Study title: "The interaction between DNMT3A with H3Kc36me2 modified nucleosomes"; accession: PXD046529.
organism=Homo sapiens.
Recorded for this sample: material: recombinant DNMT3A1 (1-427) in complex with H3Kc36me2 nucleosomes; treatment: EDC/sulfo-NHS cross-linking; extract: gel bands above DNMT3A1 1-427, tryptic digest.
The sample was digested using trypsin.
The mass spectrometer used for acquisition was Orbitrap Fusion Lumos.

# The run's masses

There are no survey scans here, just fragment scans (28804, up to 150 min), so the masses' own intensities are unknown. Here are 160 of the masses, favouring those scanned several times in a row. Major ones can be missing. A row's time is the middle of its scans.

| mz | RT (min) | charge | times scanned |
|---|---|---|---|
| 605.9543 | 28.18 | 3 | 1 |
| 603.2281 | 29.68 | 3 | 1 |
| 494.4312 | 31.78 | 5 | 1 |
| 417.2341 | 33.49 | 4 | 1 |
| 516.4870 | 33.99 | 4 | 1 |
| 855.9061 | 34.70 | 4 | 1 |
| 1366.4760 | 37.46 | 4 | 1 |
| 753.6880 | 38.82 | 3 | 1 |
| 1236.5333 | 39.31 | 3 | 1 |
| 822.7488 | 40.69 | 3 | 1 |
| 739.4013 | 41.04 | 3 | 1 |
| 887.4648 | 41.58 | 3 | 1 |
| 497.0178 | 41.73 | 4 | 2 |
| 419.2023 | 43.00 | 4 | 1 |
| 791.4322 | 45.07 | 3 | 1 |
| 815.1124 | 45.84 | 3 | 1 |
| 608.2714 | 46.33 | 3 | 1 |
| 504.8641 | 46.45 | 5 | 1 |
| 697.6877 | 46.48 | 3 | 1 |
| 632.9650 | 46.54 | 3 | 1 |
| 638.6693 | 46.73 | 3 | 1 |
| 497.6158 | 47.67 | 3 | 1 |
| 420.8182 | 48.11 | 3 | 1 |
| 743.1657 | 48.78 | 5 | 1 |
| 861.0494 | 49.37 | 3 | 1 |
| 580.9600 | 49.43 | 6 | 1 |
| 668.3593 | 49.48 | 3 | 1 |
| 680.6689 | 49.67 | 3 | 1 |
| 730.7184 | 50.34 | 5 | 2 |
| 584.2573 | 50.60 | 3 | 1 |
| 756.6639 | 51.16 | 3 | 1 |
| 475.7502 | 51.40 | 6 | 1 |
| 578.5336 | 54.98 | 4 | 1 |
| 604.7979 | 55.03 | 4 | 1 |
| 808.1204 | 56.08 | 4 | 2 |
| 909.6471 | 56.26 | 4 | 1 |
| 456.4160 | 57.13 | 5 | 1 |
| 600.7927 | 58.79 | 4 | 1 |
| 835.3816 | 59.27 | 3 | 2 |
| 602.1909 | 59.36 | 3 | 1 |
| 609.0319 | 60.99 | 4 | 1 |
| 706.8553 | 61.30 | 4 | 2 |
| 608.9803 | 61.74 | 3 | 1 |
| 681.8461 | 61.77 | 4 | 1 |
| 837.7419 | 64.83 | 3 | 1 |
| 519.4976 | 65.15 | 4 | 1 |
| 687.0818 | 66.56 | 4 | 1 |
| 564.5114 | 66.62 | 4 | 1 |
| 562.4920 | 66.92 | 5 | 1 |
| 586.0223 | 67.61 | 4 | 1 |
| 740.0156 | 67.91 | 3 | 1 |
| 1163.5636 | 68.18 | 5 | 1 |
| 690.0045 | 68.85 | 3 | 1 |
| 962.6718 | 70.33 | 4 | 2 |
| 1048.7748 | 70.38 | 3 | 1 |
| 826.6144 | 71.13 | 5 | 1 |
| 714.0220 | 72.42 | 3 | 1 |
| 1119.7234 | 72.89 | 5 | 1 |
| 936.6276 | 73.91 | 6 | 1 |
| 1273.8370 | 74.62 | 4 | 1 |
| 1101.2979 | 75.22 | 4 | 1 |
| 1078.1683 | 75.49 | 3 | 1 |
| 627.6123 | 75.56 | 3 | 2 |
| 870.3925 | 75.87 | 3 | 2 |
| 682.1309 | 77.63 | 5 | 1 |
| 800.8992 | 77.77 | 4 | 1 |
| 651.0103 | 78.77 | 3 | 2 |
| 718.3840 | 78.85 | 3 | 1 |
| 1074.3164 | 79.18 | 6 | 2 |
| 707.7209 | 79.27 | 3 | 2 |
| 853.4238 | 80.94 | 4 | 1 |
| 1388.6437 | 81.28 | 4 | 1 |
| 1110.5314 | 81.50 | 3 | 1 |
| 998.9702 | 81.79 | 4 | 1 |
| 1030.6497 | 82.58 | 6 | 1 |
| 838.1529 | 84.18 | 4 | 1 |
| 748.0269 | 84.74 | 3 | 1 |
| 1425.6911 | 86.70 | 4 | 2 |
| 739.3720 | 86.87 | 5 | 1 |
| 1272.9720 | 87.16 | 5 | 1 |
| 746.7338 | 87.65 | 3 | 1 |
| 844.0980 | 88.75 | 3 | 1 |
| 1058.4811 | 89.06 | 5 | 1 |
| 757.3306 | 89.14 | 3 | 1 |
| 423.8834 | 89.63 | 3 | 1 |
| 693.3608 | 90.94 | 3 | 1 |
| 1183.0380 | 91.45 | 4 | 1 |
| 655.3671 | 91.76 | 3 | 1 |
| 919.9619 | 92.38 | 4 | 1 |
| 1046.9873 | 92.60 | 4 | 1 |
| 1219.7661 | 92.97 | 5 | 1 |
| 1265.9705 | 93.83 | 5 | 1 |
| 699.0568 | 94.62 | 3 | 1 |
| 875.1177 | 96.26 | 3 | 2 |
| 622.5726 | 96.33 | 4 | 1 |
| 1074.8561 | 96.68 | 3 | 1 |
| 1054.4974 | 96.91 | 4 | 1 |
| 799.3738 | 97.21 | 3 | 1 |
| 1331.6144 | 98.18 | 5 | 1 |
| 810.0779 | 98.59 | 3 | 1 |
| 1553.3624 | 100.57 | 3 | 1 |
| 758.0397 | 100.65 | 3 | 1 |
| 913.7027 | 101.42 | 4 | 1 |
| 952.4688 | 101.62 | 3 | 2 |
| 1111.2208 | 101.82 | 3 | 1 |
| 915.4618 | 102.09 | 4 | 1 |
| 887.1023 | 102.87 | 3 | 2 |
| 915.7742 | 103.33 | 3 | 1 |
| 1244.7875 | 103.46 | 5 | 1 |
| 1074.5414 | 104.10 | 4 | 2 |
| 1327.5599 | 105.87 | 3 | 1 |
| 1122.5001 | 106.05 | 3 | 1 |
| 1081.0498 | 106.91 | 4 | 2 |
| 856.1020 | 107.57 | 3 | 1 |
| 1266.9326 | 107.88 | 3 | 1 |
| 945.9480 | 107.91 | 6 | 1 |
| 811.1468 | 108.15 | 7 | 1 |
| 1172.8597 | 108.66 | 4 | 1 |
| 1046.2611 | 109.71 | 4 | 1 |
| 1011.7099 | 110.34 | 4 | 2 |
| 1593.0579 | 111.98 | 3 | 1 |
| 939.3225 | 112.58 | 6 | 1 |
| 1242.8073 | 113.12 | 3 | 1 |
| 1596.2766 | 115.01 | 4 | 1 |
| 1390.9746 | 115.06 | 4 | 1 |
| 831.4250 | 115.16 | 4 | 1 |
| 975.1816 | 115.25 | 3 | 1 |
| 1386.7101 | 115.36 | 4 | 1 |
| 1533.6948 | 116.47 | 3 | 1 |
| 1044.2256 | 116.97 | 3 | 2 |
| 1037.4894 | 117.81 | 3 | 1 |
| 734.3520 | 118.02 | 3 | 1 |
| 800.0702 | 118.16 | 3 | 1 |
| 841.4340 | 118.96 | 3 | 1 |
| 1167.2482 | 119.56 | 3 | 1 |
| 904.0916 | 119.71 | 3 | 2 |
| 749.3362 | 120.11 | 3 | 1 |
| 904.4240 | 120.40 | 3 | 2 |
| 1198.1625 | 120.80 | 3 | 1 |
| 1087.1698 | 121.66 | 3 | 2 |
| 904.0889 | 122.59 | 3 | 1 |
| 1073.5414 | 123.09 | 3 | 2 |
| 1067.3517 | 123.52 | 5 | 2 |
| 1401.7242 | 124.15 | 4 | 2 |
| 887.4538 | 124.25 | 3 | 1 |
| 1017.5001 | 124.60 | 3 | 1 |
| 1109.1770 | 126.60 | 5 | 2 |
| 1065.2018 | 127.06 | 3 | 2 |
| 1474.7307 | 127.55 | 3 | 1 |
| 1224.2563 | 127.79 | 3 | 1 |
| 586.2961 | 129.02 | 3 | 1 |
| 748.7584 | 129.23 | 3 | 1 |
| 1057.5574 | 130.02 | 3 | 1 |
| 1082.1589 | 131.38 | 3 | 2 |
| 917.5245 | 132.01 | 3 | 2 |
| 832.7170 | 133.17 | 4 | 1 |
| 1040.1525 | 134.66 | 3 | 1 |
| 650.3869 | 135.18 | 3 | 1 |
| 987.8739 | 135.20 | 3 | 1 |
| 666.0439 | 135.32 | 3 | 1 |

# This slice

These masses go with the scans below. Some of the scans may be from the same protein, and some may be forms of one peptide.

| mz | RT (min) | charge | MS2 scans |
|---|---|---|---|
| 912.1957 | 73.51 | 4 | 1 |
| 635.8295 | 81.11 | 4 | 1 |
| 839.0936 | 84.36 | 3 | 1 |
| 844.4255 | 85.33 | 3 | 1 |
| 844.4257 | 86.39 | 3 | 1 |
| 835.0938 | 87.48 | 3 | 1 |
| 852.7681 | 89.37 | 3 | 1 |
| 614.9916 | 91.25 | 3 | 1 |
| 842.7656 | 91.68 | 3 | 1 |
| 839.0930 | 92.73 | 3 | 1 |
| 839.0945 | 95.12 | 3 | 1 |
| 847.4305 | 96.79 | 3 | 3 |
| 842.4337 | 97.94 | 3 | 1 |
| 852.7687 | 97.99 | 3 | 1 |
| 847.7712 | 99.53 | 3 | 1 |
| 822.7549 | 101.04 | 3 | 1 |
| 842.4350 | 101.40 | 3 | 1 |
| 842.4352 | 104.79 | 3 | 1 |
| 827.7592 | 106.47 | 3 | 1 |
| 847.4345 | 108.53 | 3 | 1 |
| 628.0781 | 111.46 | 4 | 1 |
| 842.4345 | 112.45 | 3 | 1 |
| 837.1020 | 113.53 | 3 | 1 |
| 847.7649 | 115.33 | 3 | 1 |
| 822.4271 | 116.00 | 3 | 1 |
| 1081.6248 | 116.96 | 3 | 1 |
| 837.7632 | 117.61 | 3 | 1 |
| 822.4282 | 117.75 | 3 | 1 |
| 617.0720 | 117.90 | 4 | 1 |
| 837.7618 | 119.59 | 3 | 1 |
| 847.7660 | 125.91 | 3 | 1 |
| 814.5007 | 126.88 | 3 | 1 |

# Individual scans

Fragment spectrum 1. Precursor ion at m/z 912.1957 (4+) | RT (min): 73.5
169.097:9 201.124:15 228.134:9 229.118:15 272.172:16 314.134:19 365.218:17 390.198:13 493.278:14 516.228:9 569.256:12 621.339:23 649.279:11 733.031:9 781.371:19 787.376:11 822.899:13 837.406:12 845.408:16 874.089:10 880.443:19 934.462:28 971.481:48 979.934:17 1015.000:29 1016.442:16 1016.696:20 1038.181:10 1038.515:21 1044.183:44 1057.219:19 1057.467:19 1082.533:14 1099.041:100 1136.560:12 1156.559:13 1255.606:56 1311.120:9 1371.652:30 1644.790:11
Call: YFWGNLPGMNRPLASTVN[+0.9840]DKLELQEC[+57.0215]LEHGR - 25% or YFWGNLPGMNRPLASTVNDKLELQ[+0.9840]EC[+57.0215]LEHGR - 10% or YFWGNLPGMN[+0.9840]RPLASTVNDKLELQEC[+57.0215]LEHGR - 5%
Too few site-determining ions to place the modification firmly.
Interpreted peaks for the first candidate:
971.481: y16++
1015.000: y17++
781.371: b6+

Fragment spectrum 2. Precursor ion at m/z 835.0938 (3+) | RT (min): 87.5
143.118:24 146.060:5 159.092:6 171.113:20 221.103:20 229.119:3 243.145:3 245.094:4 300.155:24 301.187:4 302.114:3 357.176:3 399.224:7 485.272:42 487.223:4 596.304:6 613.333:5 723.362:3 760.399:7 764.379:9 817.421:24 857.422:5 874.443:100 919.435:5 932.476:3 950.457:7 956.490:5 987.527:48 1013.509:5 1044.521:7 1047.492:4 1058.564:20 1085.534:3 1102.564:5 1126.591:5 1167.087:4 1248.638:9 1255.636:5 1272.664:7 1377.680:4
Call: AVEVQNKPM[+15.9949]IEW[+3.9949]ALGGFQPSGPK - 85%
Interpreted peaks:
874.443: y9+
987.527: y10+
485.272: y5+
143.118: a2+
300.155: b3+
817.421: y8+
171.113: b2+
1058.564: y11+
1248.638: y12+
760.399: y7+
399.224: b4+
1044.521: y19-NH3++
159.092: Imm-W
596.304: y6-NH3+
857.422: y9-NH3+
613.333: y6+
1255.636: b11+
1102.564: y20++
1126.591: b10+
1013.509: b9+
487.223: internal PM[+15.9949]IE
1167.087: y21++
301.187: y3+
245.094: internal PM[+15.9949]
1377.680: y13+
243.145: internal NK
723.362: b12++
229.119: internal VE
357.176: internal EVQ

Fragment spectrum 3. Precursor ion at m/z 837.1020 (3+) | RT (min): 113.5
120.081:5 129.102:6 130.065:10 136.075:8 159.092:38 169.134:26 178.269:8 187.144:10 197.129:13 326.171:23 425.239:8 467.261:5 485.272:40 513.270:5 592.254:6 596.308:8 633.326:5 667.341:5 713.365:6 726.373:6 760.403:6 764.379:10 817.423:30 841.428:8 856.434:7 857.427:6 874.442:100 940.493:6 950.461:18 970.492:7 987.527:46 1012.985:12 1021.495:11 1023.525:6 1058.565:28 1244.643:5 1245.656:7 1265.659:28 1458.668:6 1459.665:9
Relative to scan 2, the neutral mass is about 6.02 Da heavier. Recurring here: that scan's y5+, y7+, y8+, y9+, y10+ and y11+. Moved by the same mass, divided by the ion's charge: scan 2's b12++ to 726.373.
Call: [+26.0157]-AVEVQNKPMIEWALGGFQPSGPK - 80%
Interpreted peaks:
874.442: y9+
987.527: y10+
485.272: y5+
159.092: Imm-W
817.423: y8+
1058.565: y11+
1265.659: b11+
169.134: a2+
326.171: b3+
197.129: b2+
425.239: b4+
596.308: y6-NH3+
1245.656: y12+ isotope
856.434: y9-H2O+
970.492: y10-NH3+
1023.525: b9+
760.403: y7+
726.373: b12++
129.102: y1-H2O+
667.341: b6+
633.326: b11++
467.261: y5-H2O+
120.081: Imm-F
1244.643: y12+

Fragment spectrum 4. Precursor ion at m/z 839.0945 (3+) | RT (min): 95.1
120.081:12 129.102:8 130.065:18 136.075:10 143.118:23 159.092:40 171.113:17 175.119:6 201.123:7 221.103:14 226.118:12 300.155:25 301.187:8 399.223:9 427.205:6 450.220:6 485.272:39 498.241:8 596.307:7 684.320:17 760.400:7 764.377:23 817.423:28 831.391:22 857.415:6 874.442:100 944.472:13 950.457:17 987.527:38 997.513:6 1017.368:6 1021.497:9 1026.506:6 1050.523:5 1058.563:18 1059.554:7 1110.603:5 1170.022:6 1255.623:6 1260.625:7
Compared with scan 2, this peptide measures about 12.00 Da heavier. Recurring here: scan 2's b4+, y3+, y5+, y7+, y8+, y9+, y10+ and y11+.
Call: AVEVQNKPMIEW[+31.9898]ALGGFQPSGPK - 85%
Interpreted peaks:
874.442: y9+
159.092: Imm-W
485.272: y5+
987.527: y10+
817.423: y8+
300.155: b3+
143.118: a2+
1058.563: y11+
171.113: b2+
120.081: Imm-F
226.118: internal QP
399.223: b4+
129.102: y1-H2O+
301.187: y3+
596.307: y6-NH3+
760.400: y7+
857.415: y9-NH3+
997.513: b9+
1110.603: b10+
1050.523: y19-NH3++

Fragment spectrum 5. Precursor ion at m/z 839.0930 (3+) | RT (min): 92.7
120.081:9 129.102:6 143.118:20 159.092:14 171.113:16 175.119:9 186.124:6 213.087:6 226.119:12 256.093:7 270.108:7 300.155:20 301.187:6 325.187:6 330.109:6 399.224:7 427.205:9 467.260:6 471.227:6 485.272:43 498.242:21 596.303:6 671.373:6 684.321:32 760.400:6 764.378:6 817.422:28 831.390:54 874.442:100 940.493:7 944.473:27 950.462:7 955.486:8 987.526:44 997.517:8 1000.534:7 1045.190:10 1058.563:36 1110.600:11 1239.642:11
The same precursor as scan 4, but 2 min earlier. The peaks in common include that scan's b10+, y3+, y5+, y7+, y8+, y9+, y10+ and y11+.
Call: AVEVQNKPMIEW[+31.9898]ALGGFQPSGPK - 90%
Interpreted peaks:
874.442: y9+
987.526: y10+
485.272: y5+
1058.563: y11+
817.422: y8+
300.155: b3+
143.118: a2+
171.113: b2+
159.092: Imm-W
226.119: internal QP
1239.642: b11+
1110.600: b10+
120.081: Imm-F
997.517: b9+
399.224: b4+
596.303: y6-NH3+
760.400: y7+
129.102: y1-H2O+
301.187: y3+
467.260: y5-H2O+
471.227: internal PMIE

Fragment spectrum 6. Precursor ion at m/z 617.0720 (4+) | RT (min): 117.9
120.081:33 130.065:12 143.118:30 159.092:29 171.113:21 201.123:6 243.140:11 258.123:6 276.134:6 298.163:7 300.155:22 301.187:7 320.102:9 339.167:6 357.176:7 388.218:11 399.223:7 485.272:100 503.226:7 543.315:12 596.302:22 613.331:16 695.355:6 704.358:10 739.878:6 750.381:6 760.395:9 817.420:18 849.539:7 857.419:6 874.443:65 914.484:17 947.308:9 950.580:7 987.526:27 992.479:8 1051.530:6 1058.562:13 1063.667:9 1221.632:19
Against scan 5, this peptide measures about 50.00 Da lighter. The peaks in common include that scan's b4+, y3+, y5+, y7+, y8+, y9+, y10+ and y11+.
Call: AVEVQNKPMIE[-18.0106]WALGGFQPSGPK - 80%
Interpreted peaks:
485.272: y5+
874.443: y9+
120.081: Imm-F
143.118: a2+
159.092: Imm-W
987.526: y10+
596.302: y6-NH3+
300.155: b3+
171.113: b2+
1221.632: b11+
817.420: y8+
613.331: y6+
1058.562: y11+
243.140: y5++
388.218: y4+
704.358: b12++
760.395: y7+
357.176: internal EVQ
301.187: y3+
399.223: b4+
298.163: y6-H2O++
739.878: b13++
695.355: b12-H2O++
857.419: y9-NH3+
276.134: internal FQ
258.123: internal WA
339.167: internal PSGP

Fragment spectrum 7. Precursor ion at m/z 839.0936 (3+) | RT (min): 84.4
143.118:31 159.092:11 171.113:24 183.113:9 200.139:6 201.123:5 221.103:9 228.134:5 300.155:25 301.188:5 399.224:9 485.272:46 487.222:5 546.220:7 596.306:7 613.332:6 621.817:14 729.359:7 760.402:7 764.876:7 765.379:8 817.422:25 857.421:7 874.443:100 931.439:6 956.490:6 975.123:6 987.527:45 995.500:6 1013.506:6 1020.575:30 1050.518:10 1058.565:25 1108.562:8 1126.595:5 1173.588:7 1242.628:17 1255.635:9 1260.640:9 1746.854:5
Against scan 2, this peptide measures about 12.00 Da heavier. The peaks in common include that scan's y3+, y5+, y6+, y7+, y8+, y9+, y10+ and y11+. Shifted by that mass, divided by the ion's charge: that scan's b12++ to 729.359, y12+ to 1260.640, y20++ to 1108.562.
Call: AVEVQNKPM[+15.9949]IEW[+15.9949]ALGGFQPSGPK - 85% or AVEVQNKP[+15.9949]MIEW[+15.9949]ALGGFQPSGPK - 5%
Too few site-determining ions to place the modification firmly.
Interpreted peaks for the first candidate:
874.443: y9+
485.272: y5+
987.527: y10+
143.118: a2+
817.422: y8+
1058.565: y11+
300.155: b3+
171.113: b2+
1242.628: y12-H2O+
621.817: y12-H2O++
159.092: Imm-W
1050.518: y19-NH3++
399.224: b4+
1260.640: y12+
1255.635: b11+
1108.562: y20++
765.379: b13++ isotope
596.306: y6-NH3+
760.402: y7+
857.421: y9-NH3+
729.359: b12++
764.876: b13++
613.332: y6+
995.500: b9-H2O+
200.139: internal VQ-CO
1013.506: b9+
301.188: y3+
1746.854: y16+
228.134: internal VQ
487.222: internal PM[+15.9949]IE
1126.595: b10+

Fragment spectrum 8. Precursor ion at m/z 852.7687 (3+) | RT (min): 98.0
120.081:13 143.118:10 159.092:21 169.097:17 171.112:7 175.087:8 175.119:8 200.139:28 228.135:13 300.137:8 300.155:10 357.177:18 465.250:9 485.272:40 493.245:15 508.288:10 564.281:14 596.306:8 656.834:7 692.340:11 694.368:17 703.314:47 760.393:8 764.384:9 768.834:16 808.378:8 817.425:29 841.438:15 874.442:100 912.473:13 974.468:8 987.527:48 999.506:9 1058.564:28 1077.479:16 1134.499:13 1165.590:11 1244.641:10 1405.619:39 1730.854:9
Call: [+57.0215]-AVEVQNKPM[+15.9949]IEWALGGFQPSGPK - 30%
Interpreted peaks:
874.442: y9+
987.527: y10+
485.272: y5+
817.425: y8+
200.139: a2+
1058.564: y11+
159.092: Imm-W
357.177: b3+
120.081: Imm-F
228.135: b2+
143.118: internal LG-CO
1244.641: y12+
1730.854: y16+
596.306: y6-NH3+
760.393: y7+
656.834: b11++
171.112: internal LG

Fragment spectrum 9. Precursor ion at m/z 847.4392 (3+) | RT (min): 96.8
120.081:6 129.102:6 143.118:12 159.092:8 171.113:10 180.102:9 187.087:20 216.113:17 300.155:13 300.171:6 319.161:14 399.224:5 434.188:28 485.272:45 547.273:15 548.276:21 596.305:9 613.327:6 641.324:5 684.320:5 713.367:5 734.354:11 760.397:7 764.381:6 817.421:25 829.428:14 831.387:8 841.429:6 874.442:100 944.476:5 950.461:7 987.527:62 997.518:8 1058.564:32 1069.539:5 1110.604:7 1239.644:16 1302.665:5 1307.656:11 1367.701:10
Call: AVEVQNKPMIE[+57.0215]WALGGFQPSGPK - 35%
Interpreted peaks:
874.442: y9+
987.527: y10+
485.272: y5+
1058.564: y11+
817.421: y8+
300.155: b3+
143.118: a2+
171.113: b2+
596.305: y6-NH3+
159.092: Imm-W
997.518: b9+
760.397: y7+
1110.604: b10+
841.429: parent-H2O+++
613.327: y6+
120.081: Imm-F
129.102: y1-H2O+
399.224: b4+
641.324: b6+

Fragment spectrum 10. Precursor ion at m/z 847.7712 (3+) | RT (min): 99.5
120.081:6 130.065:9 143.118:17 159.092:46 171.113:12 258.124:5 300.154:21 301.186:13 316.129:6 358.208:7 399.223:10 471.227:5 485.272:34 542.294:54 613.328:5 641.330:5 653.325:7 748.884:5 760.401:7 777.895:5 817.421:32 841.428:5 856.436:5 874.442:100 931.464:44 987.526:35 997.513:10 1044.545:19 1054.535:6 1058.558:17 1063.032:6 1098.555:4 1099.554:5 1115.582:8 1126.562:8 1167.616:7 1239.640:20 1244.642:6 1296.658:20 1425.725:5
Compared with scan 7, this peptide measures about 26.03 Da heavier. Shared peaks include scan 7's y3+, y5+, y6+, y7+, y8+, y9+, y10+ and y11+. Shifted by that mass, divided by the ion's charge: that scan's b13++ to 777.895.
Call: AVEVQNK[+42.0106]PM[+15.9949]IEWALGGFQPSGPK - 85%
Interpreted peaks:
874.442: y9+
159.092: Imm-W
987.526: y10+
485.272: y5+
817.421: y8+
300.154: b3+
143.118: a2+
1058.558: y11+
301.186: y3+
171.113: b2+
399.223: b4+
760.401: y7+
316.129: internal EW
1063.032: y19-H2O++
1244.642: y12+
120.081: Imm-F
613.328: y6+
777.895: b13++
856.436: y9-H2O+
258.124: internal WA
641.330: b6+

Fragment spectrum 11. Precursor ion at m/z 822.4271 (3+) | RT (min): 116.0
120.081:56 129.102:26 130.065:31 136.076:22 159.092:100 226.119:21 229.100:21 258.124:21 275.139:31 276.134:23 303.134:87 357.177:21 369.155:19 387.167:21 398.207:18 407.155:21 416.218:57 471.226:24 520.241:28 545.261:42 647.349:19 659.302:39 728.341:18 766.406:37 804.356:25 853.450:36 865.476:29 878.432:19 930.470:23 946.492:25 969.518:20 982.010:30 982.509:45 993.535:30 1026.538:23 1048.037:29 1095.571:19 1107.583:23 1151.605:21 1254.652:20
Call: not identified

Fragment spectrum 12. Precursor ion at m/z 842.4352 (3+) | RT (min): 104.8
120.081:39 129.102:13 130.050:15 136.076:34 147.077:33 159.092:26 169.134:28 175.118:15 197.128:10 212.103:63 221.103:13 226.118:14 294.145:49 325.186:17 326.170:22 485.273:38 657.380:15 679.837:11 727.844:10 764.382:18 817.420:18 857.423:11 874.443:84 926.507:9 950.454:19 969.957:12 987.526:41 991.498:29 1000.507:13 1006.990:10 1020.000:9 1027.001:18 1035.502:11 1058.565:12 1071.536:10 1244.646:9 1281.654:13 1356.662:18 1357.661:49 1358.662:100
Call: [+26.0157]-AVEVQNKPM[+15.9949]IEWALGGFQPSGPK - 30%
Interpreted peaks:
874.443: y9+
987.526: y10+
120.081: Imm-F
485.273: y5+
169.134: a2+
159.092: Imm-W
326.170: b3+
817.420: y8+
1356.662: y13-NH3+
1281.654: b11+
129.102: y1-H2O+
1058.565: y11+
857.423: y9-NH3+
197.128: b2+
1244.646: y12+

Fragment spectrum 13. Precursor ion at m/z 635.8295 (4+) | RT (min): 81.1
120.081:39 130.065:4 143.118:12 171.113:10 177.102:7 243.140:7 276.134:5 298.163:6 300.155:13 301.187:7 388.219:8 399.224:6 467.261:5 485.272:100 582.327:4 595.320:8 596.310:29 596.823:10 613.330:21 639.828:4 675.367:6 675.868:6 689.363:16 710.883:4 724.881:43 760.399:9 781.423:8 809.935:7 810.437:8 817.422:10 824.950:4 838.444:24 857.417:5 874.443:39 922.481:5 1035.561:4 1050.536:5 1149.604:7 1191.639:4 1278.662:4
Call: unidentified

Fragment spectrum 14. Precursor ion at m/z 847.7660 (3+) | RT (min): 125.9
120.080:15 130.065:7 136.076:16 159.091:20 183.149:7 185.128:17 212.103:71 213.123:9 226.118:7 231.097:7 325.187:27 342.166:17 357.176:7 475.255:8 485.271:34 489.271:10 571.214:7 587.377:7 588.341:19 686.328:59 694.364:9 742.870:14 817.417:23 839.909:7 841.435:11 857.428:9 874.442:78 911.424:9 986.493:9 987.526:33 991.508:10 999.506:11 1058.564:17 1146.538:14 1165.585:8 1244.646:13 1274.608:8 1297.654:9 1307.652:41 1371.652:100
Call: [+42.0106]-AVEVQNKPM[+15.9949]IEWALGGFQPSGPK - 35%
Interpreted peaks:
874.442: y9+
485.271: y5+
987.526: y10+
817.417: y8+
159.091: Imm-W
342.166: b3+
1058.564: y11+
185.128: a2+
120.080: Imm-F
1244.646: y12+
1297.654: b11+
213.123: b2+
357.176: internal EVQ

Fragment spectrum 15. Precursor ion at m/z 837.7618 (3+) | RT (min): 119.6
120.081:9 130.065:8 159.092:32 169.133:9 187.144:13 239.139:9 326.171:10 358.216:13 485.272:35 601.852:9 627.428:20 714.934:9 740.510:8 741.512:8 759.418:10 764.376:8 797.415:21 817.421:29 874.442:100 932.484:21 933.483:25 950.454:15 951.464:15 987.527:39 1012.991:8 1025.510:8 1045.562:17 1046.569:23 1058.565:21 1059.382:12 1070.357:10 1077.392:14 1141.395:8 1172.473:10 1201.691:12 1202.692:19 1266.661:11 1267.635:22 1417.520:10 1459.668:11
Call: AVEVQNK[+27.9949]PMIEWALGGFQPSGPK - 25% or [+27.9949]-AVEVQNKPMIEWALGGFQPSGPK - 10%
Too few site-determining ions to place the modification firmly.
Interpreted peaks for the first candidate:
874.442: y9+
987.527: y10+
485.272: y5+
159.092: Imm-W
817.421: y8+
1267.635: b11+
797.415: b7+
1058.565: y11+
120.081: Imm-F
1025.510: b9+

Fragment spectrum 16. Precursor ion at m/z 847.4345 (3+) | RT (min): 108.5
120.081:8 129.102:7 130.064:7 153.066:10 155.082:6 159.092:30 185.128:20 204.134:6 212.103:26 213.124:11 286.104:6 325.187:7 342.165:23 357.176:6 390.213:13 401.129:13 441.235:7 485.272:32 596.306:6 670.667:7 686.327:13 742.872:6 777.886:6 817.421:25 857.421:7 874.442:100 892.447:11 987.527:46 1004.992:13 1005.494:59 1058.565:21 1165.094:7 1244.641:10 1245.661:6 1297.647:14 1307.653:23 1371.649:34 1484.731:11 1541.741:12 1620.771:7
Call: [+57.0215]-AVEVQNKPMIEWALGGFQPSGPK - 30% or AVE[+57.0215]VQNKPMIEWALGGFQPSGPK - 10%
Too few site-determining ions to place the modification firmly.
Interpreted peaks for the first candidate:
874.442: y9+
987.527: y10+
485.272: y5+
159.092: Imm-W
817.421: y8+
1058.565: y11+
185.128: internal AL
1244.641: y12+
120.081: Imm-F
129.102: y1-H2O+
857.421: y9-NH3+
155.082: internal GP
596.306: y6-NH3+
357.176: b3+

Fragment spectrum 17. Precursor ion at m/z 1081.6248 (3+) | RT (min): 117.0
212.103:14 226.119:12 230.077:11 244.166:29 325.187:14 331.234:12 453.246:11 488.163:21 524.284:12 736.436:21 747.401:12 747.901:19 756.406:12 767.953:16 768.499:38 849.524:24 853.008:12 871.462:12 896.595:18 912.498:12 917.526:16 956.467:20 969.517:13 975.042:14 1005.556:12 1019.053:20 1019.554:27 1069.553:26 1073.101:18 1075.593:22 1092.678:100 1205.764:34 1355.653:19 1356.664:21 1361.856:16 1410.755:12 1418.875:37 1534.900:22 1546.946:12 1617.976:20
Call: NDEELNKLLGGVTIAQGGVLPNIQAVLLPKK at M+1 - 60%
Interpreted peaks:
1069.553: b9+
488.163: b4+
956.467: b8+
896.595: y8+
230.077: b2+

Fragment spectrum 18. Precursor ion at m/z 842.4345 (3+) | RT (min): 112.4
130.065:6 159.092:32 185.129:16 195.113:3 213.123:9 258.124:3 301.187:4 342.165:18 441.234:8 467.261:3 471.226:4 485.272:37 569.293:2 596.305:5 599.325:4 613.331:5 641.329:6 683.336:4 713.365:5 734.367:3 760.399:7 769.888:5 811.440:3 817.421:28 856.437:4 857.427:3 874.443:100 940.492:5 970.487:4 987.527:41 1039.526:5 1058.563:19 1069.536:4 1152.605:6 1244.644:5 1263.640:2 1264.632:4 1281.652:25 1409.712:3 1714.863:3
Relative to scan 10, this peptide measures about 16.01 Da lighter. The peaks in common include scan 10's y5+, y6+, y7+, y8+, y9+, y10+, y11+ and y12+. Shifted by that mass, divided by the ion's charge: scan 10's b13++ to 769.888.
Call: [+42.0106]-AVEVQNKPMIEWALGGFQPSGPK - 75%
Interpreted peaks:
874.443: y9+
987.527: y10+
485.272: y5+
159.092: Imm-W
817.421: y8+
1281.652: b11+
1058.563: y11+
342.165: b3+
185.129: a2+
213.123: b2+
441.234: b4+
760.399: y7+
1152.605: b10+
641.329: b11++
1244.644: y12+
613.331: y6+
769.888: b13++
1039.526: b9+
596.305: y6-NH3+
856.437: y9-H2O+
301.187: y3+
1069.536: b19++
471.226: internal PMIE
1264.632: b11-NH3+
683.336: b6+
734.367: b12++
467.261: y5-H2O+
258.124: internal WA
1714.863: y16+
195.113: b2-H2O+
1263.640: b11-H2O+
569.293: b5+

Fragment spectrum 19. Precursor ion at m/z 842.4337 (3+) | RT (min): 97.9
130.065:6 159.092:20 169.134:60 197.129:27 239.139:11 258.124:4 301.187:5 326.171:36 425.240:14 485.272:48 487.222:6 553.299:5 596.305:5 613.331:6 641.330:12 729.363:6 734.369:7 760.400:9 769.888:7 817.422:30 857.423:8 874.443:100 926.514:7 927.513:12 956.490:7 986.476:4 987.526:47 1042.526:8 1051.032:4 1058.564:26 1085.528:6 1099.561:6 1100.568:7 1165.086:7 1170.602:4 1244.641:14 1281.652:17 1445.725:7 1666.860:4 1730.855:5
Relative to scan 7, the neutral mass is about 10.02 Da heavier. The peaks in common include scan 7's y3+, y5+, y6+, y7+, y8+, y9+, y10+ and y11+. Shifted by that mass, divided by the ion's charge: that scan's b12++ to 734.369, b13++ to 769.888.
Call: [+26.0157]-AVEVQNKPM[+15.9949]IEWALGGFQPSGPK - 80%
Interpreted peaks:
874.443: y9+
169.134: a2+
485.272: y5+
987.526: y10+
326.171: b3+
817.422: y8+
197.129: b2+
1058.564: y11+
159.092: Imm-W
1281.652: b11+
425.240: b4+
1244.641: y12+
641.330: b11++
760.400: y7+
1042.526: y19-NH3++
857.423: y9-NH3+
1165.086: y21++
769.888: b13++
734.369: b12++
1100.568: y20++
487.222: internal PM[+15.9949]IE
613.331: y6+
301.187: y3+
553.299: b5+
596.305: y6-NH3+
1730.855: y16+
1666.860: y16-CH4SO+
258.124: internal WA
1051.032: y19++

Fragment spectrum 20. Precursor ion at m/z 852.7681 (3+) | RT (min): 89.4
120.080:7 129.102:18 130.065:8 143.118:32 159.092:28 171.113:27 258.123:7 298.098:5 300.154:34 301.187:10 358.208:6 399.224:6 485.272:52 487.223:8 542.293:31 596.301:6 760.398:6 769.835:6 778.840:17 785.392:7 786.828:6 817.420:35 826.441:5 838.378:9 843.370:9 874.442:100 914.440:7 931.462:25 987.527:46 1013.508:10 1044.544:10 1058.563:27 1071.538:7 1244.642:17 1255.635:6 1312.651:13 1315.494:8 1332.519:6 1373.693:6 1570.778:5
Relative to scan 7, the neutral mass is about 41.02 Da heavier. Recurring here: scan 7's b4+, y3+, y5+, y7+, y8+, y9+, y10+ and y11+. Shifted by that mass, divided by the ion's charge: scan 7's b13++ to 785.392.
Call: AVEVQNK[+57.0215]PM[+15.9949]IEWALGGFQPSGPK - 60% or AVEVQNKPM[+15.9949]IE[+57.0215]WALGGFQPSGPK - 10%
Too few site-determining ions to place the modification firmly.
Interpreted peaks for the first candidate:
874.442: y9+
485.272: y5+
987.527: y10+
817.420: y8+
300.154: b3+
143.118: a2+
159.092: Imm-W
1058.563: y11+
171.113: b2+
129.102: y1-H2O+
1244.642: y12+
1312.651: b11+
301.187: y3+
487.223: internal PM[+15.9949]IE
785.392: b13++
120.080: Imm-F
258.123: internal WA
1373.693: y13+
760.398: y7+
399.224: b4+
596.301: y6-NH3+
826.441: b7+

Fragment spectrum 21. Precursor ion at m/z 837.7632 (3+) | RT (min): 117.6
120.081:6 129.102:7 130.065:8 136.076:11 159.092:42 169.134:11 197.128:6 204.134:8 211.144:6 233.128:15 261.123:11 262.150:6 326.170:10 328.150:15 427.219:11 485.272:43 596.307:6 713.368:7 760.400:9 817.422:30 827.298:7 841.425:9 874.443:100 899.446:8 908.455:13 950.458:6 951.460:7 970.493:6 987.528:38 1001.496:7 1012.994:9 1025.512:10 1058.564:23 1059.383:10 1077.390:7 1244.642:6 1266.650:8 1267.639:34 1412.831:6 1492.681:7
Call: [+27.9949]-AVEVQNKPMIEWALGGFQPSGPK - 35%
Interpreted peaks:
874.443: y9+
485.272: y5+
159.092: Imm-W
987.528: y10+
1267.639: b11+
817.422: y8+
1058.564: y11+
328.150: b3+
427.219: b4+
1025.512: b9+
760.400: y7+
129.102: y1-H2O+
1244.642: y12+
120.081: Imm-F
970.493: y10-NH3+
596.307: y6-NH3+

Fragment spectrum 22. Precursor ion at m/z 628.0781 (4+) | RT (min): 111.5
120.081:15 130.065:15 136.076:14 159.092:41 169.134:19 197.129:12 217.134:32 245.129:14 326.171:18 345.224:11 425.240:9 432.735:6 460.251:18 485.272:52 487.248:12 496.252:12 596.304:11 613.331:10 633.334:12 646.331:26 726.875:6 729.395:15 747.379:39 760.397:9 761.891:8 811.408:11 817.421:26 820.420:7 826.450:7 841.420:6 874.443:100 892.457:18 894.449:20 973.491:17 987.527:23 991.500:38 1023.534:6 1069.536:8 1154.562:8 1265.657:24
Compared with scan 5, the neutral mass is about 5.97 Da lighter. The peaks in common include scan 5's y5+, y7+, y8+, y9+ and y10+.
Call: [+26.0157]-AVEVQNKPMIEWALGGFQPSGPK - 75%
Interpreted peaks:
874.443: y9+
485.272: y5+
159.092: Imm-W
817.421: y8+
1265.657: b11+
987.527: y10+
169.134: a2+
326.171: b3+
120.081: Imm-F
633.334: b11++
197.129: b2+
596.304: y6-NH3+
613.331: y6+
425.240: b4+
760.397: y7+
761.891: b13++
1023.534: b9+

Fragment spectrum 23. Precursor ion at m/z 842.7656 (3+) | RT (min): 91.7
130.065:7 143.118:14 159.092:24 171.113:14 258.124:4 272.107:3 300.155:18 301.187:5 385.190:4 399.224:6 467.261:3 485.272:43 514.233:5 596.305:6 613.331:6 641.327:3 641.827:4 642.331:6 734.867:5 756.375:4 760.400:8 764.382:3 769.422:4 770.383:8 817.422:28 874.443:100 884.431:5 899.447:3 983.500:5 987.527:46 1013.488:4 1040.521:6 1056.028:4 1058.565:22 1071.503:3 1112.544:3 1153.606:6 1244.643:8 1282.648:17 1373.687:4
Call: no peptide assigned

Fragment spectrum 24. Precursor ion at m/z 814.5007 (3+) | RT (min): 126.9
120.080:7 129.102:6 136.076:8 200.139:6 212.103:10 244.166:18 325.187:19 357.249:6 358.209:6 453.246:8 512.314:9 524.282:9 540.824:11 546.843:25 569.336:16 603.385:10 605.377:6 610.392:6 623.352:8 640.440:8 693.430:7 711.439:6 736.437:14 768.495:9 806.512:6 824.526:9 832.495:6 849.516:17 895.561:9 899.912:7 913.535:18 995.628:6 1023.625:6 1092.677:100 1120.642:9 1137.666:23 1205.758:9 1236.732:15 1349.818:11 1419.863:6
Call: [+42.0106]-KLLGGVTIAQGGVLPNIQAVLLPK - 95% or K[+42.0106]LLGGVTIAQGGVLPNIQAVLLPK - 5%
Too few site-determining ions to place the modification firmly.
Interpreted peaks for the first candidate:
1092.677: y10+
546.843: y10++
1137.666: b12+
325.187: internal LPN
244.166: y2+
569.336: b12++
1236.732: b13+
1349.818: b14+
540.824: b11++
603.385: y11++
212.103: internal PN
1205.758: y11+
1120.642: b12-NH3+
824.526: b8+
524.282: internal PNIQA
512.314: b10++
895.561: b9+
768.495: y7+
453.246: internal PNIQ
640.440: y6+
623.352: internal PNIQAV
693.430: b7-H2O+
995.628: y9+
806.512: b8-H2O+
610.392: b6+
1023.625: b10+
129.102: y1-H2O+
711.439: b7+
357.249: y3+

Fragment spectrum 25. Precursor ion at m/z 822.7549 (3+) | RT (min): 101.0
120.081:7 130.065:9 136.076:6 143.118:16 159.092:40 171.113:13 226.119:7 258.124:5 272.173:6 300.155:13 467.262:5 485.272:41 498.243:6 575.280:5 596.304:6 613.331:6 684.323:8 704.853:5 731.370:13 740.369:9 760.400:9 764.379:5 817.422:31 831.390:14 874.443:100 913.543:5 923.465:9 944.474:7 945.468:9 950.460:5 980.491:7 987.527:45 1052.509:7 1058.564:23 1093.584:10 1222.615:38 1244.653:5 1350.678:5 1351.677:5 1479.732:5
Call: AVEVQN[-17.0265]KPMIEWALGGFQPSGPK - 45% or AVEVQ[-17.0265]NKPMIEWALGGFQPSGPK - 30%
Too few site-determining ions to place the modification firmly.
Interpreted peaks for the first candidate:
874.443: y9+
987.527: y10+
485.272: y5+
159.092: Imm-W
1222.615: b11+
817.422: y8+
1058.564: y11+
143.118: a2+
731.370: b13-H2O++
300.155: b3+
171.113: b2+
740.369: b13++
760.400: y7+
980.491: b9+
120.081: Imm-F
226.119: internal N[-17.0265]K
613.331: y6+
596.304: y6-NH3+
704.853: b12++
467.262: y5-H2O+
258.124: internal WA
1479.732: b13+
1244.653: y12+

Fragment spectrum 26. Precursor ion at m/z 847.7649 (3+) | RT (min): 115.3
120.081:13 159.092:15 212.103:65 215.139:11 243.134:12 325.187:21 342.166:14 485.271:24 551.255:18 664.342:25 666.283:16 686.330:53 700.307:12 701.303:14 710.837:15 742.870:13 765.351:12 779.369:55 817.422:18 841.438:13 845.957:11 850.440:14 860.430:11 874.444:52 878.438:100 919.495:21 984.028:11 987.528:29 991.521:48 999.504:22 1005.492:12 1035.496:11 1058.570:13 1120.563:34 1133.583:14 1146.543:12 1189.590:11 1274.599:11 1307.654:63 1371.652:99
Call: [+42.0106]-AVEVQNKPM[+15.9949]IEWALGGFQPSGPK - 30%
Interpreted peaks:
874.444: y9+
991.521: b9-CH4SO+
987.528: y10+
485.271: y5+
817.422: y8+
159.092: Imm-W
342.166: b3+
1058.570: y11+
120.081: Imm-F
1189.590: b22-NH3++

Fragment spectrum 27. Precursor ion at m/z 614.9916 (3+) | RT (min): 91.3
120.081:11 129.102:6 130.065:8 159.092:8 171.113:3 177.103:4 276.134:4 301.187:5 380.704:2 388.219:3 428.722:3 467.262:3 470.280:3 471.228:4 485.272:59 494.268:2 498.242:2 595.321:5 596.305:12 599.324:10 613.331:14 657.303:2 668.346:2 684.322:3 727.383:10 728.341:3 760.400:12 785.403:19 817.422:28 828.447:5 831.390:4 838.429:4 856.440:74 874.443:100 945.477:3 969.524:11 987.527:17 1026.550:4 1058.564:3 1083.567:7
Against scan 5, this peptide measures about 672.30 Da lighter. Recurring here: that scan's y3+, y5+, y7+, y8+, y9+, y10+ and y11+.
Call: KPMIEWALGGFQPSGPK - 99%
Interpreted peaks:
874.443: y9+
856.440: b7+
485.272: y5+
817.422: y8+
785.403: b6+
987.527: y10+
613.331: y6+
596.305: y6-NH3+
760.400: y7+
120.081: Imm-F
969.524: b8+
599.324: b5+
159.092: Imm-W
1083.567: b10+
129.102: y1-H2O+
828.447: a7+
595.321: y6-H2O+
301.187: y3+
276.134: internal FQ
838.429: b7-H2O+
471.228: internal PMIE
1026.550: b9+
1058.564: y11+
728.341: internal PMIEWA
470.280: b4+
467.262: y5-H2O+
388.219: y4+
428.722: b7++
171.113: internal LG
494.268: y10++
657.303: internal PMIEW
380.704: y7++

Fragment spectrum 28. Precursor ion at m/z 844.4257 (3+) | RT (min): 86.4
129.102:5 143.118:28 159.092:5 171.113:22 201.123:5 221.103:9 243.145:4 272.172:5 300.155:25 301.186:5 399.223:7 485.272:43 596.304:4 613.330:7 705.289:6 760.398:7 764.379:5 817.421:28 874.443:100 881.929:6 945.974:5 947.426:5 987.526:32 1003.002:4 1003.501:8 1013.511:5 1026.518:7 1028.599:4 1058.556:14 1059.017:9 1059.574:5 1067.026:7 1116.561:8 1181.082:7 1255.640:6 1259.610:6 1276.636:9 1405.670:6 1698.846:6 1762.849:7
Relative to scan 4, this peptide measures about 15.99 Da heavier. Recurring here: scan 4's b4+, y3+, y5+, y7+, y8+, y9+, y10+ and y11+. Moved by the same mass: that scan's b9+ to 1013.511.
Call: AVEVQNKPM[+15.9949]IEW[+31.9898]ALGGFQPSGPK - 85%
Interpreted peaks:
874.443: y9+
485.272: y5+
987.526: y10+
143.118: a2+
817.421: y8+
300.155: b3+
171.113: b2+
1058.556: y11+
1276.636: y12+
1003.501: y18++ isotope
1116.561: y20++
399.223: b4+
1181.082: y21++
760.398: y7+
1067.026: y19++
613.330: y6+
1762.849: y16+
881.929: y16++
1259.610: y12-NH3+
1405.670: y13+
1255.640: b11+
1698.846: y16-CH4SO+
705.289: internal PM[+15.9949]IEW[+31.9898]
301.186: y3+
945.974: y17++
129.102: y1-H2O+
159.092: Imm-W
1013.511: b9+
596.304: y6-NH3+
243.145: internal NK
1003.002: y18++

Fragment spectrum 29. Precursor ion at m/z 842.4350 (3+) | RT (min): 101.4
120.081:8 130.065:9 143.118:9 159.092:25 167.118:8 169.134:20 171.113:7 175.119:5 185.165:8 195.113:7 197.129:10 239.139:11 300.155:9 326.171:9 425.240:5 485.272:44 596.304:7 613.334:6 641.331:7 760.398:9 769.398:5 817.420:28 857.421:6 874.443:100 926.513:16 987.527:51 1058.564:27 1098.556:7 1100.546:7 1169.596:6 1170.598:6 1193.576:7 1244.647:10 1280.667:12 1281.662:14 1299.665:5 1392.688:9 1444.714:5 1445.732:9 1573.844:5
Against scan 10, the neutral mass is about 16.01 Da lighter. The peaks in common include scan 10's y5+, y6+, y7+, y8+, y9+, y10+, y11+ and y12+.
Call: AVEVQNK[+42.0106]PMIEWALGGFQPSGPK - 80%
Interpreted peaks:
874.443: y9+
987.527: y10+
485.272: y5+
817.420: y8+
1058.564: y11+
159.092: Imm-W
1281.662: b11+
1244.647: y12+
760.398: y7+
143.118: a2+
300.155: b3+
120.081: Imm-F
596.304: y6-NH3+
171.113: b2+
641.331: b6+
613.334: y6+
857.421: y9-NH3+

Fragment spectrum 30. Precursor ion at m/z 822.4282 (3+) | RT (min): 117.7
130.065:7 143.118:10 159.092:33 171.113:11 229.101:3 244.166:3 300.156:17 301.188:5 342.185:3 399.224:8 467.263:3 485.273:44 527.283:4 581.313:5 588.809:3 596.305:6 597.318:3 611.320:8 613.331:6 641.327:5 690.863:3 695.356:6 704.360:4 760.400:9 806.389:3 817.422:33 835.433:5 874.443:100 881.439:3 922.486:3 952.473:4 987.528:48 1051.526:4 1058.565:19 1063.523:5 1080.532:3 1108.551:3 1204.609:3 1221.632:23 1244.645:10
Relative to scan 5, this peptide measures about 49.99 Da lighter. Recurring here: scan 5's b4+, y3+, y5+, y7+, y8+, y9+, y10+ and y11+.
Call: AVEVQNKPMIE[-18.0106]WALGGFQPSGPK - 80%
Interpreted peaks:
874.443: y9+
987.528: y10+
485.273: y5+
159.092: Imm-W
817.422: y8+
1221.632: b11+
1058.565: y11+
300.156: b3+
171.113: b2+
1244.645: y12+
143.118: a2+
760.400: y7+
399.224: b4+
611.320: b11++
596.305: y6-NH3+
613.331: y6+
695.356: b12-H2O++
641.327: b6+
301.188: y3+
527.283: b5+
704.360: b12++
1204.609: b11-NH3+
342.185: internal PMI
229.101: internal PM
467.263: y5-H2O+
244.166: y2+

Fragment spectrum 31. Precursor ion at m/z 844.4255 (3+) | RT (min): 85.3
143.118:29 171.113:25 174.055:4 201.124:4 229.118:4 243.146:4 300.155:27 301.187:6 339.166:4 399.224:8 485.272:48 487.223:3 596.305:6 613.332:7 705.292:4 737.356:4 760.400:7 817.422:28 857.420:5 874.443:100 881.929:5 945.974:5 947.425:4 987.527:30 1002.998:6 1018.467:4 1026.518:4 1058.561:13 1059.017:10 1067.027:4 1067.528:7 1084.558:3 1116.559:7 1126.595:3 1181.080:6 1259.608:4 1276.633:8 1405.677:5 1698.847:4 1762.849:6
Same precursor as scan 28. Recurring here: that scan's y13+, y16+, y16++, y17++, y18++, y19++, y20++ and y21++.
Call: AVEVQNKPM[+15.9949]IEW[+31.9898]ALGGFQPSGPK - 85%
Interpreted peaks:
874.443: y9+
485.272: y5+
987.527: y10+
143.118: a2+
817.422: y8+
300.155: b3+
171.113: b2+
1058.561: y11+
399.224: b4+
1276.633: y12+
760.400: y7+
1067.528: y19++ isotope
1116.559: y20++
613.332: y6+
596.305: y6-NH3+
301.187: y3+
1002.998: y18++
1762.849: y16+
1181.080: y21++
881.929: y16++
1405.677: y13+
945.974: y17++
857.420: y9-NH3+
705.292: internal PM[+15.9949]IEW[+31.9898]
737.356: b12++
1698.847: y16-CH4SO+
1259.608: y12-NH3+
229.118: internal VE
201.124: internal VE-CO
243.146: internal NK
1067.027: y19++
339.166: internal PSGP
1126.595: b10+
487.223: internal PM[+15.9949]IE
1084.558: y20-CH4SO++

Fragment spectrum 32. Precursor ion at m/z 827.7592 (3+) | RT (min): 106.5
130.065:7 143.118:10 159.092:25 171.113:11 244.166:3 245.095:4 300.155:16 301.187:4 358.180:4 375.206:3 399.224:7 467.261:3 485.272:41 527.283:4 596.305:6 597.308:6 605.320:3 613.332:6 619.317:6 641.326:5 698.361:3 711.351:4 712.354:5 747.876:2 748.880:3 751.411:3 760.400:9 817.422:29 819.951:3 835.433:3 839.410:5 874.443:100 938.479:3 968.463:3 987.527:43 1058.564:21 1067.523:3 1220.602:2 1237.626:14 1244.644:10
Relative to scan 7, this peptide measures about 34.00 Da lighter. Shared peaks include scan 7's y3+, y5+, y6+, y7+, y8+, y9+, y10+ and y11+. Shifted by that mass, divided by the ion's charge: scan 7's b12++ to 712.354, b13++ to 747.876.
Call: AVEVQNKPM[+15.9949]IE[-18.0106]WALGGFQPSGPK - 80%
Interpreted peaks:
874.443: y9+
987.527: y10+
485.272: y5+
817.422: y8+
159.092: Imm-W
1058.564: y11+
300.155: b3+
1237.626: b11+
171.113: b2+
1244.644: y12+
143.118: a2+
760.400: y7+
399.224: b4+
619.317: b11++
596.305: y6-NH3+
613.332: y6+
712.354: b12++
641.326: b6+
245.095: internal PM[+15.9949]
358.180: internal PM[+15.9949]I
527.283: b5+
301.187: y3+
467.261: y5-H2O+
244.166: y2+
375.206: internal LGGF
751.411: b7-H2O+
1220.602: b11-NH3+
747.876: b13++

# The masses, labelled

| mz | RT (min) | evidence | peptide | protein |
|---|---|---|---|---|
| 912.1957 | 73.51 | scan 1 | YFWGNLPGMNRPLASTVN[+0.9840]DKLELQEC[+57.0215]LEHGR (only a guess) | DNMT3A, if the peptide is right |
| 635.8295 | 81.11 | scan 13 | not assigned | - |
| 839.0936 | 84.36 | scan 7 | AVEVQNKPM[+15.9949]IEW[+15.9949]ALGGFQPSGPK (site uncertain) | DNMT3A |
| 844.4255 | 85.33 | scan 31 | AVEVQNKPM[+15.9949]IEW[+31.9898]ALGGFQPSGPK | DNMT3A |
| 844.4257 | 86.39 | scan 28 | AVEVQNKPM[+15.9949]IEW[+31.9898]ALGGFQPSGPK | DNMT3A |
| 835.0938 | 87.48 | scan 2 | AVEVQNKPM[+15.9949]IEW[+3.9949]ALGGFQPSGPK | DNMT3A |
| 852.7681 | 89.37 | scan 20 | AVEVQNK[+57.0215]PM[+15.9949]IEWALGGFQPSGPK (uncertain) | DNMT3A, if the peptide is right |
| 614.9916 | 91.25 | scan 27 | KPMIEWALGGFQPSGPK | DNMT3A |
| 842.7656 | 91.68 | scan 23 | not assigned | - |
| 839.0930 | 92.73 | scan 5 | AVEVQNKPMIEW[+31.9898]ALGGFQPSGPK | DNMT3A |
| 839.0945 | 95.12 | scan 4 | AVEVQNKPMIEW[+31.9898]ALGGFQPSGPK | DNMT3A |
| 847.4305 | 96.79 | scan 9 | AVEVQNKPMIE[+57.0215]WALGGFQPSGPK (only a guess) | DNMT3A, if the peptide is right |
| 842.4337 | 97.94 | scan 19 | [+26.0157]-AVEVQNKPM[+15.9949]IEWALGGFQPSGPK (uncertain) | DNMT3A, if the peptide is right |
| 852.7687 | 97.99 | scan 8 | [+57.0215]-AVEVQNKPM[+15.9949]IEWALGGFQPSGPK (only a guess) | DNMT3A, if the peptide is right |
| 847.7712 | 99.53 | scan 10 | AVEVQNK[+42.0106]PM[+15.9949]IEWALGGFQPSGPK | DNMT3A |
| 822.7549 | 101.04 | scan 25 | AVEVQN[-17.0265]KPMIEWALGGFQPSGPK (only a guess) | DNMT3A, if the peptide is right |
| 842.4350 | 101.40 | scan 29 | AVEVQNK[+42.0106]PMIEWALGGFQPSGPK (uncertain) | DNMT3A, if the peptide is right |
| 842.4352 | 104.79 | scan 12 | [+26.0157]-AVEVQNKPM[+15.9949]IEWALGGFQPSGPK (only a guess) | DNMT3A, if the peptide is right |
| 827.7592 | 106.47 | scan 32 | AVEVQNKPM[+15.9949]IE[-18.0106]WALGGFQPSGPK (uncertain) | DNMT3A, if the peptide is right |
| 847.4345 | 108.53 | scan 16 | [+57.0215]-AVEVQNKPMIEWALGGFQPSGPK (only a guess) | DNMT3A, if the peptide is right |
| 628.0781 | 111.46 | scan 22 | [+26.0157]-AVEVQNKPMIEWALGGFQPSGPK (uncertain) | DNMT3A, if the peptide is right |
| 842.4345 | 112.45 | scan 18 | [+42.0106]-AVEVQNKPMIEWALGGFQPSGPK (uncertain) | DNMT3A, if the peptide is right |
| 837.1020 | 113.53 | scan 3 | [+26.0157]-AVEVQNKPMIEWALGGFQPSGPK (uncertain) | DNMT3A, if the peptide is right |
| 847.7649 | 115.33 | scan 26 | [+42.0106]-AVEVQNKPM[+15.9949]IEWALGGFQPSGPK (only a guess) | DNMT3A, if the peptide is right |
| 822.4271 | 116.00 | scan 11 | not assigned | - |
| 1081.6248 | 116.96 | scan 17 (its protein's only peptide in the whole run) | NDEELNKLLGGVTIAQGGVLPNIQAVLLPKK at M+1 (uncertain) | H2AX (or a close relative), if the peptide is right (rests on one peptide) |
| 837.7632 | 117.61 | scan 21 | [+27.9949]-AVEVQNKPMIEWALGGFQPSGPK (only a guess) | DNMT3A, if the peptide is right |
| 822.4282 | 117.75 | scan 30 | AVEVQNKPMIE[-18.0106]WALGGFQPSGPK (uncertain) | DNMT3A, if the peptide is right |
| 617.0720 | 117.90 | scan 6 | AVEVQNKPMIE[-18.0106]WALGGFQPSGPK (uncertain) | DNMT3A, if the peptide is right |
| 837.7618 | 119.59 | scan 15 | AVEVQNK[+27.9949]PMIEWALGGFQPSGPK (only a guess) | DNMT3A, if the peptide is right |
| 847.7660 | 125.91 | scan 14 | [+42.0106]-AVEVQNKPM[+15.9949]IEWALGGFQPSGPK (only a guess) | DNMT3A, if the peptide is right |
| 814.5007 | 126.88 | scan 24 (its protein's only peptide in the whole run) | [+42.0106]-KLLGGVTIAQGGVLPNIQAVLLPK (site uncertain) | H2AX (or a close relative) (rests on one peptide) |

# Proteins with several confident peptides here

- Scans 2, 4, 5, 7, 10, 27, 28 and 31: 2 peptides of DNA (cytosine-5)-methyltransferase 3A (DNMT3A, Q9Y6K1). These scans cover residues 398-420 of its 912 residues. Scans 1, 3, 6, 8, 9, 12, 14, 15, 16, 18, 19, 20, 21, 22, 25, 26, 29, 30 and 32 may belong here too.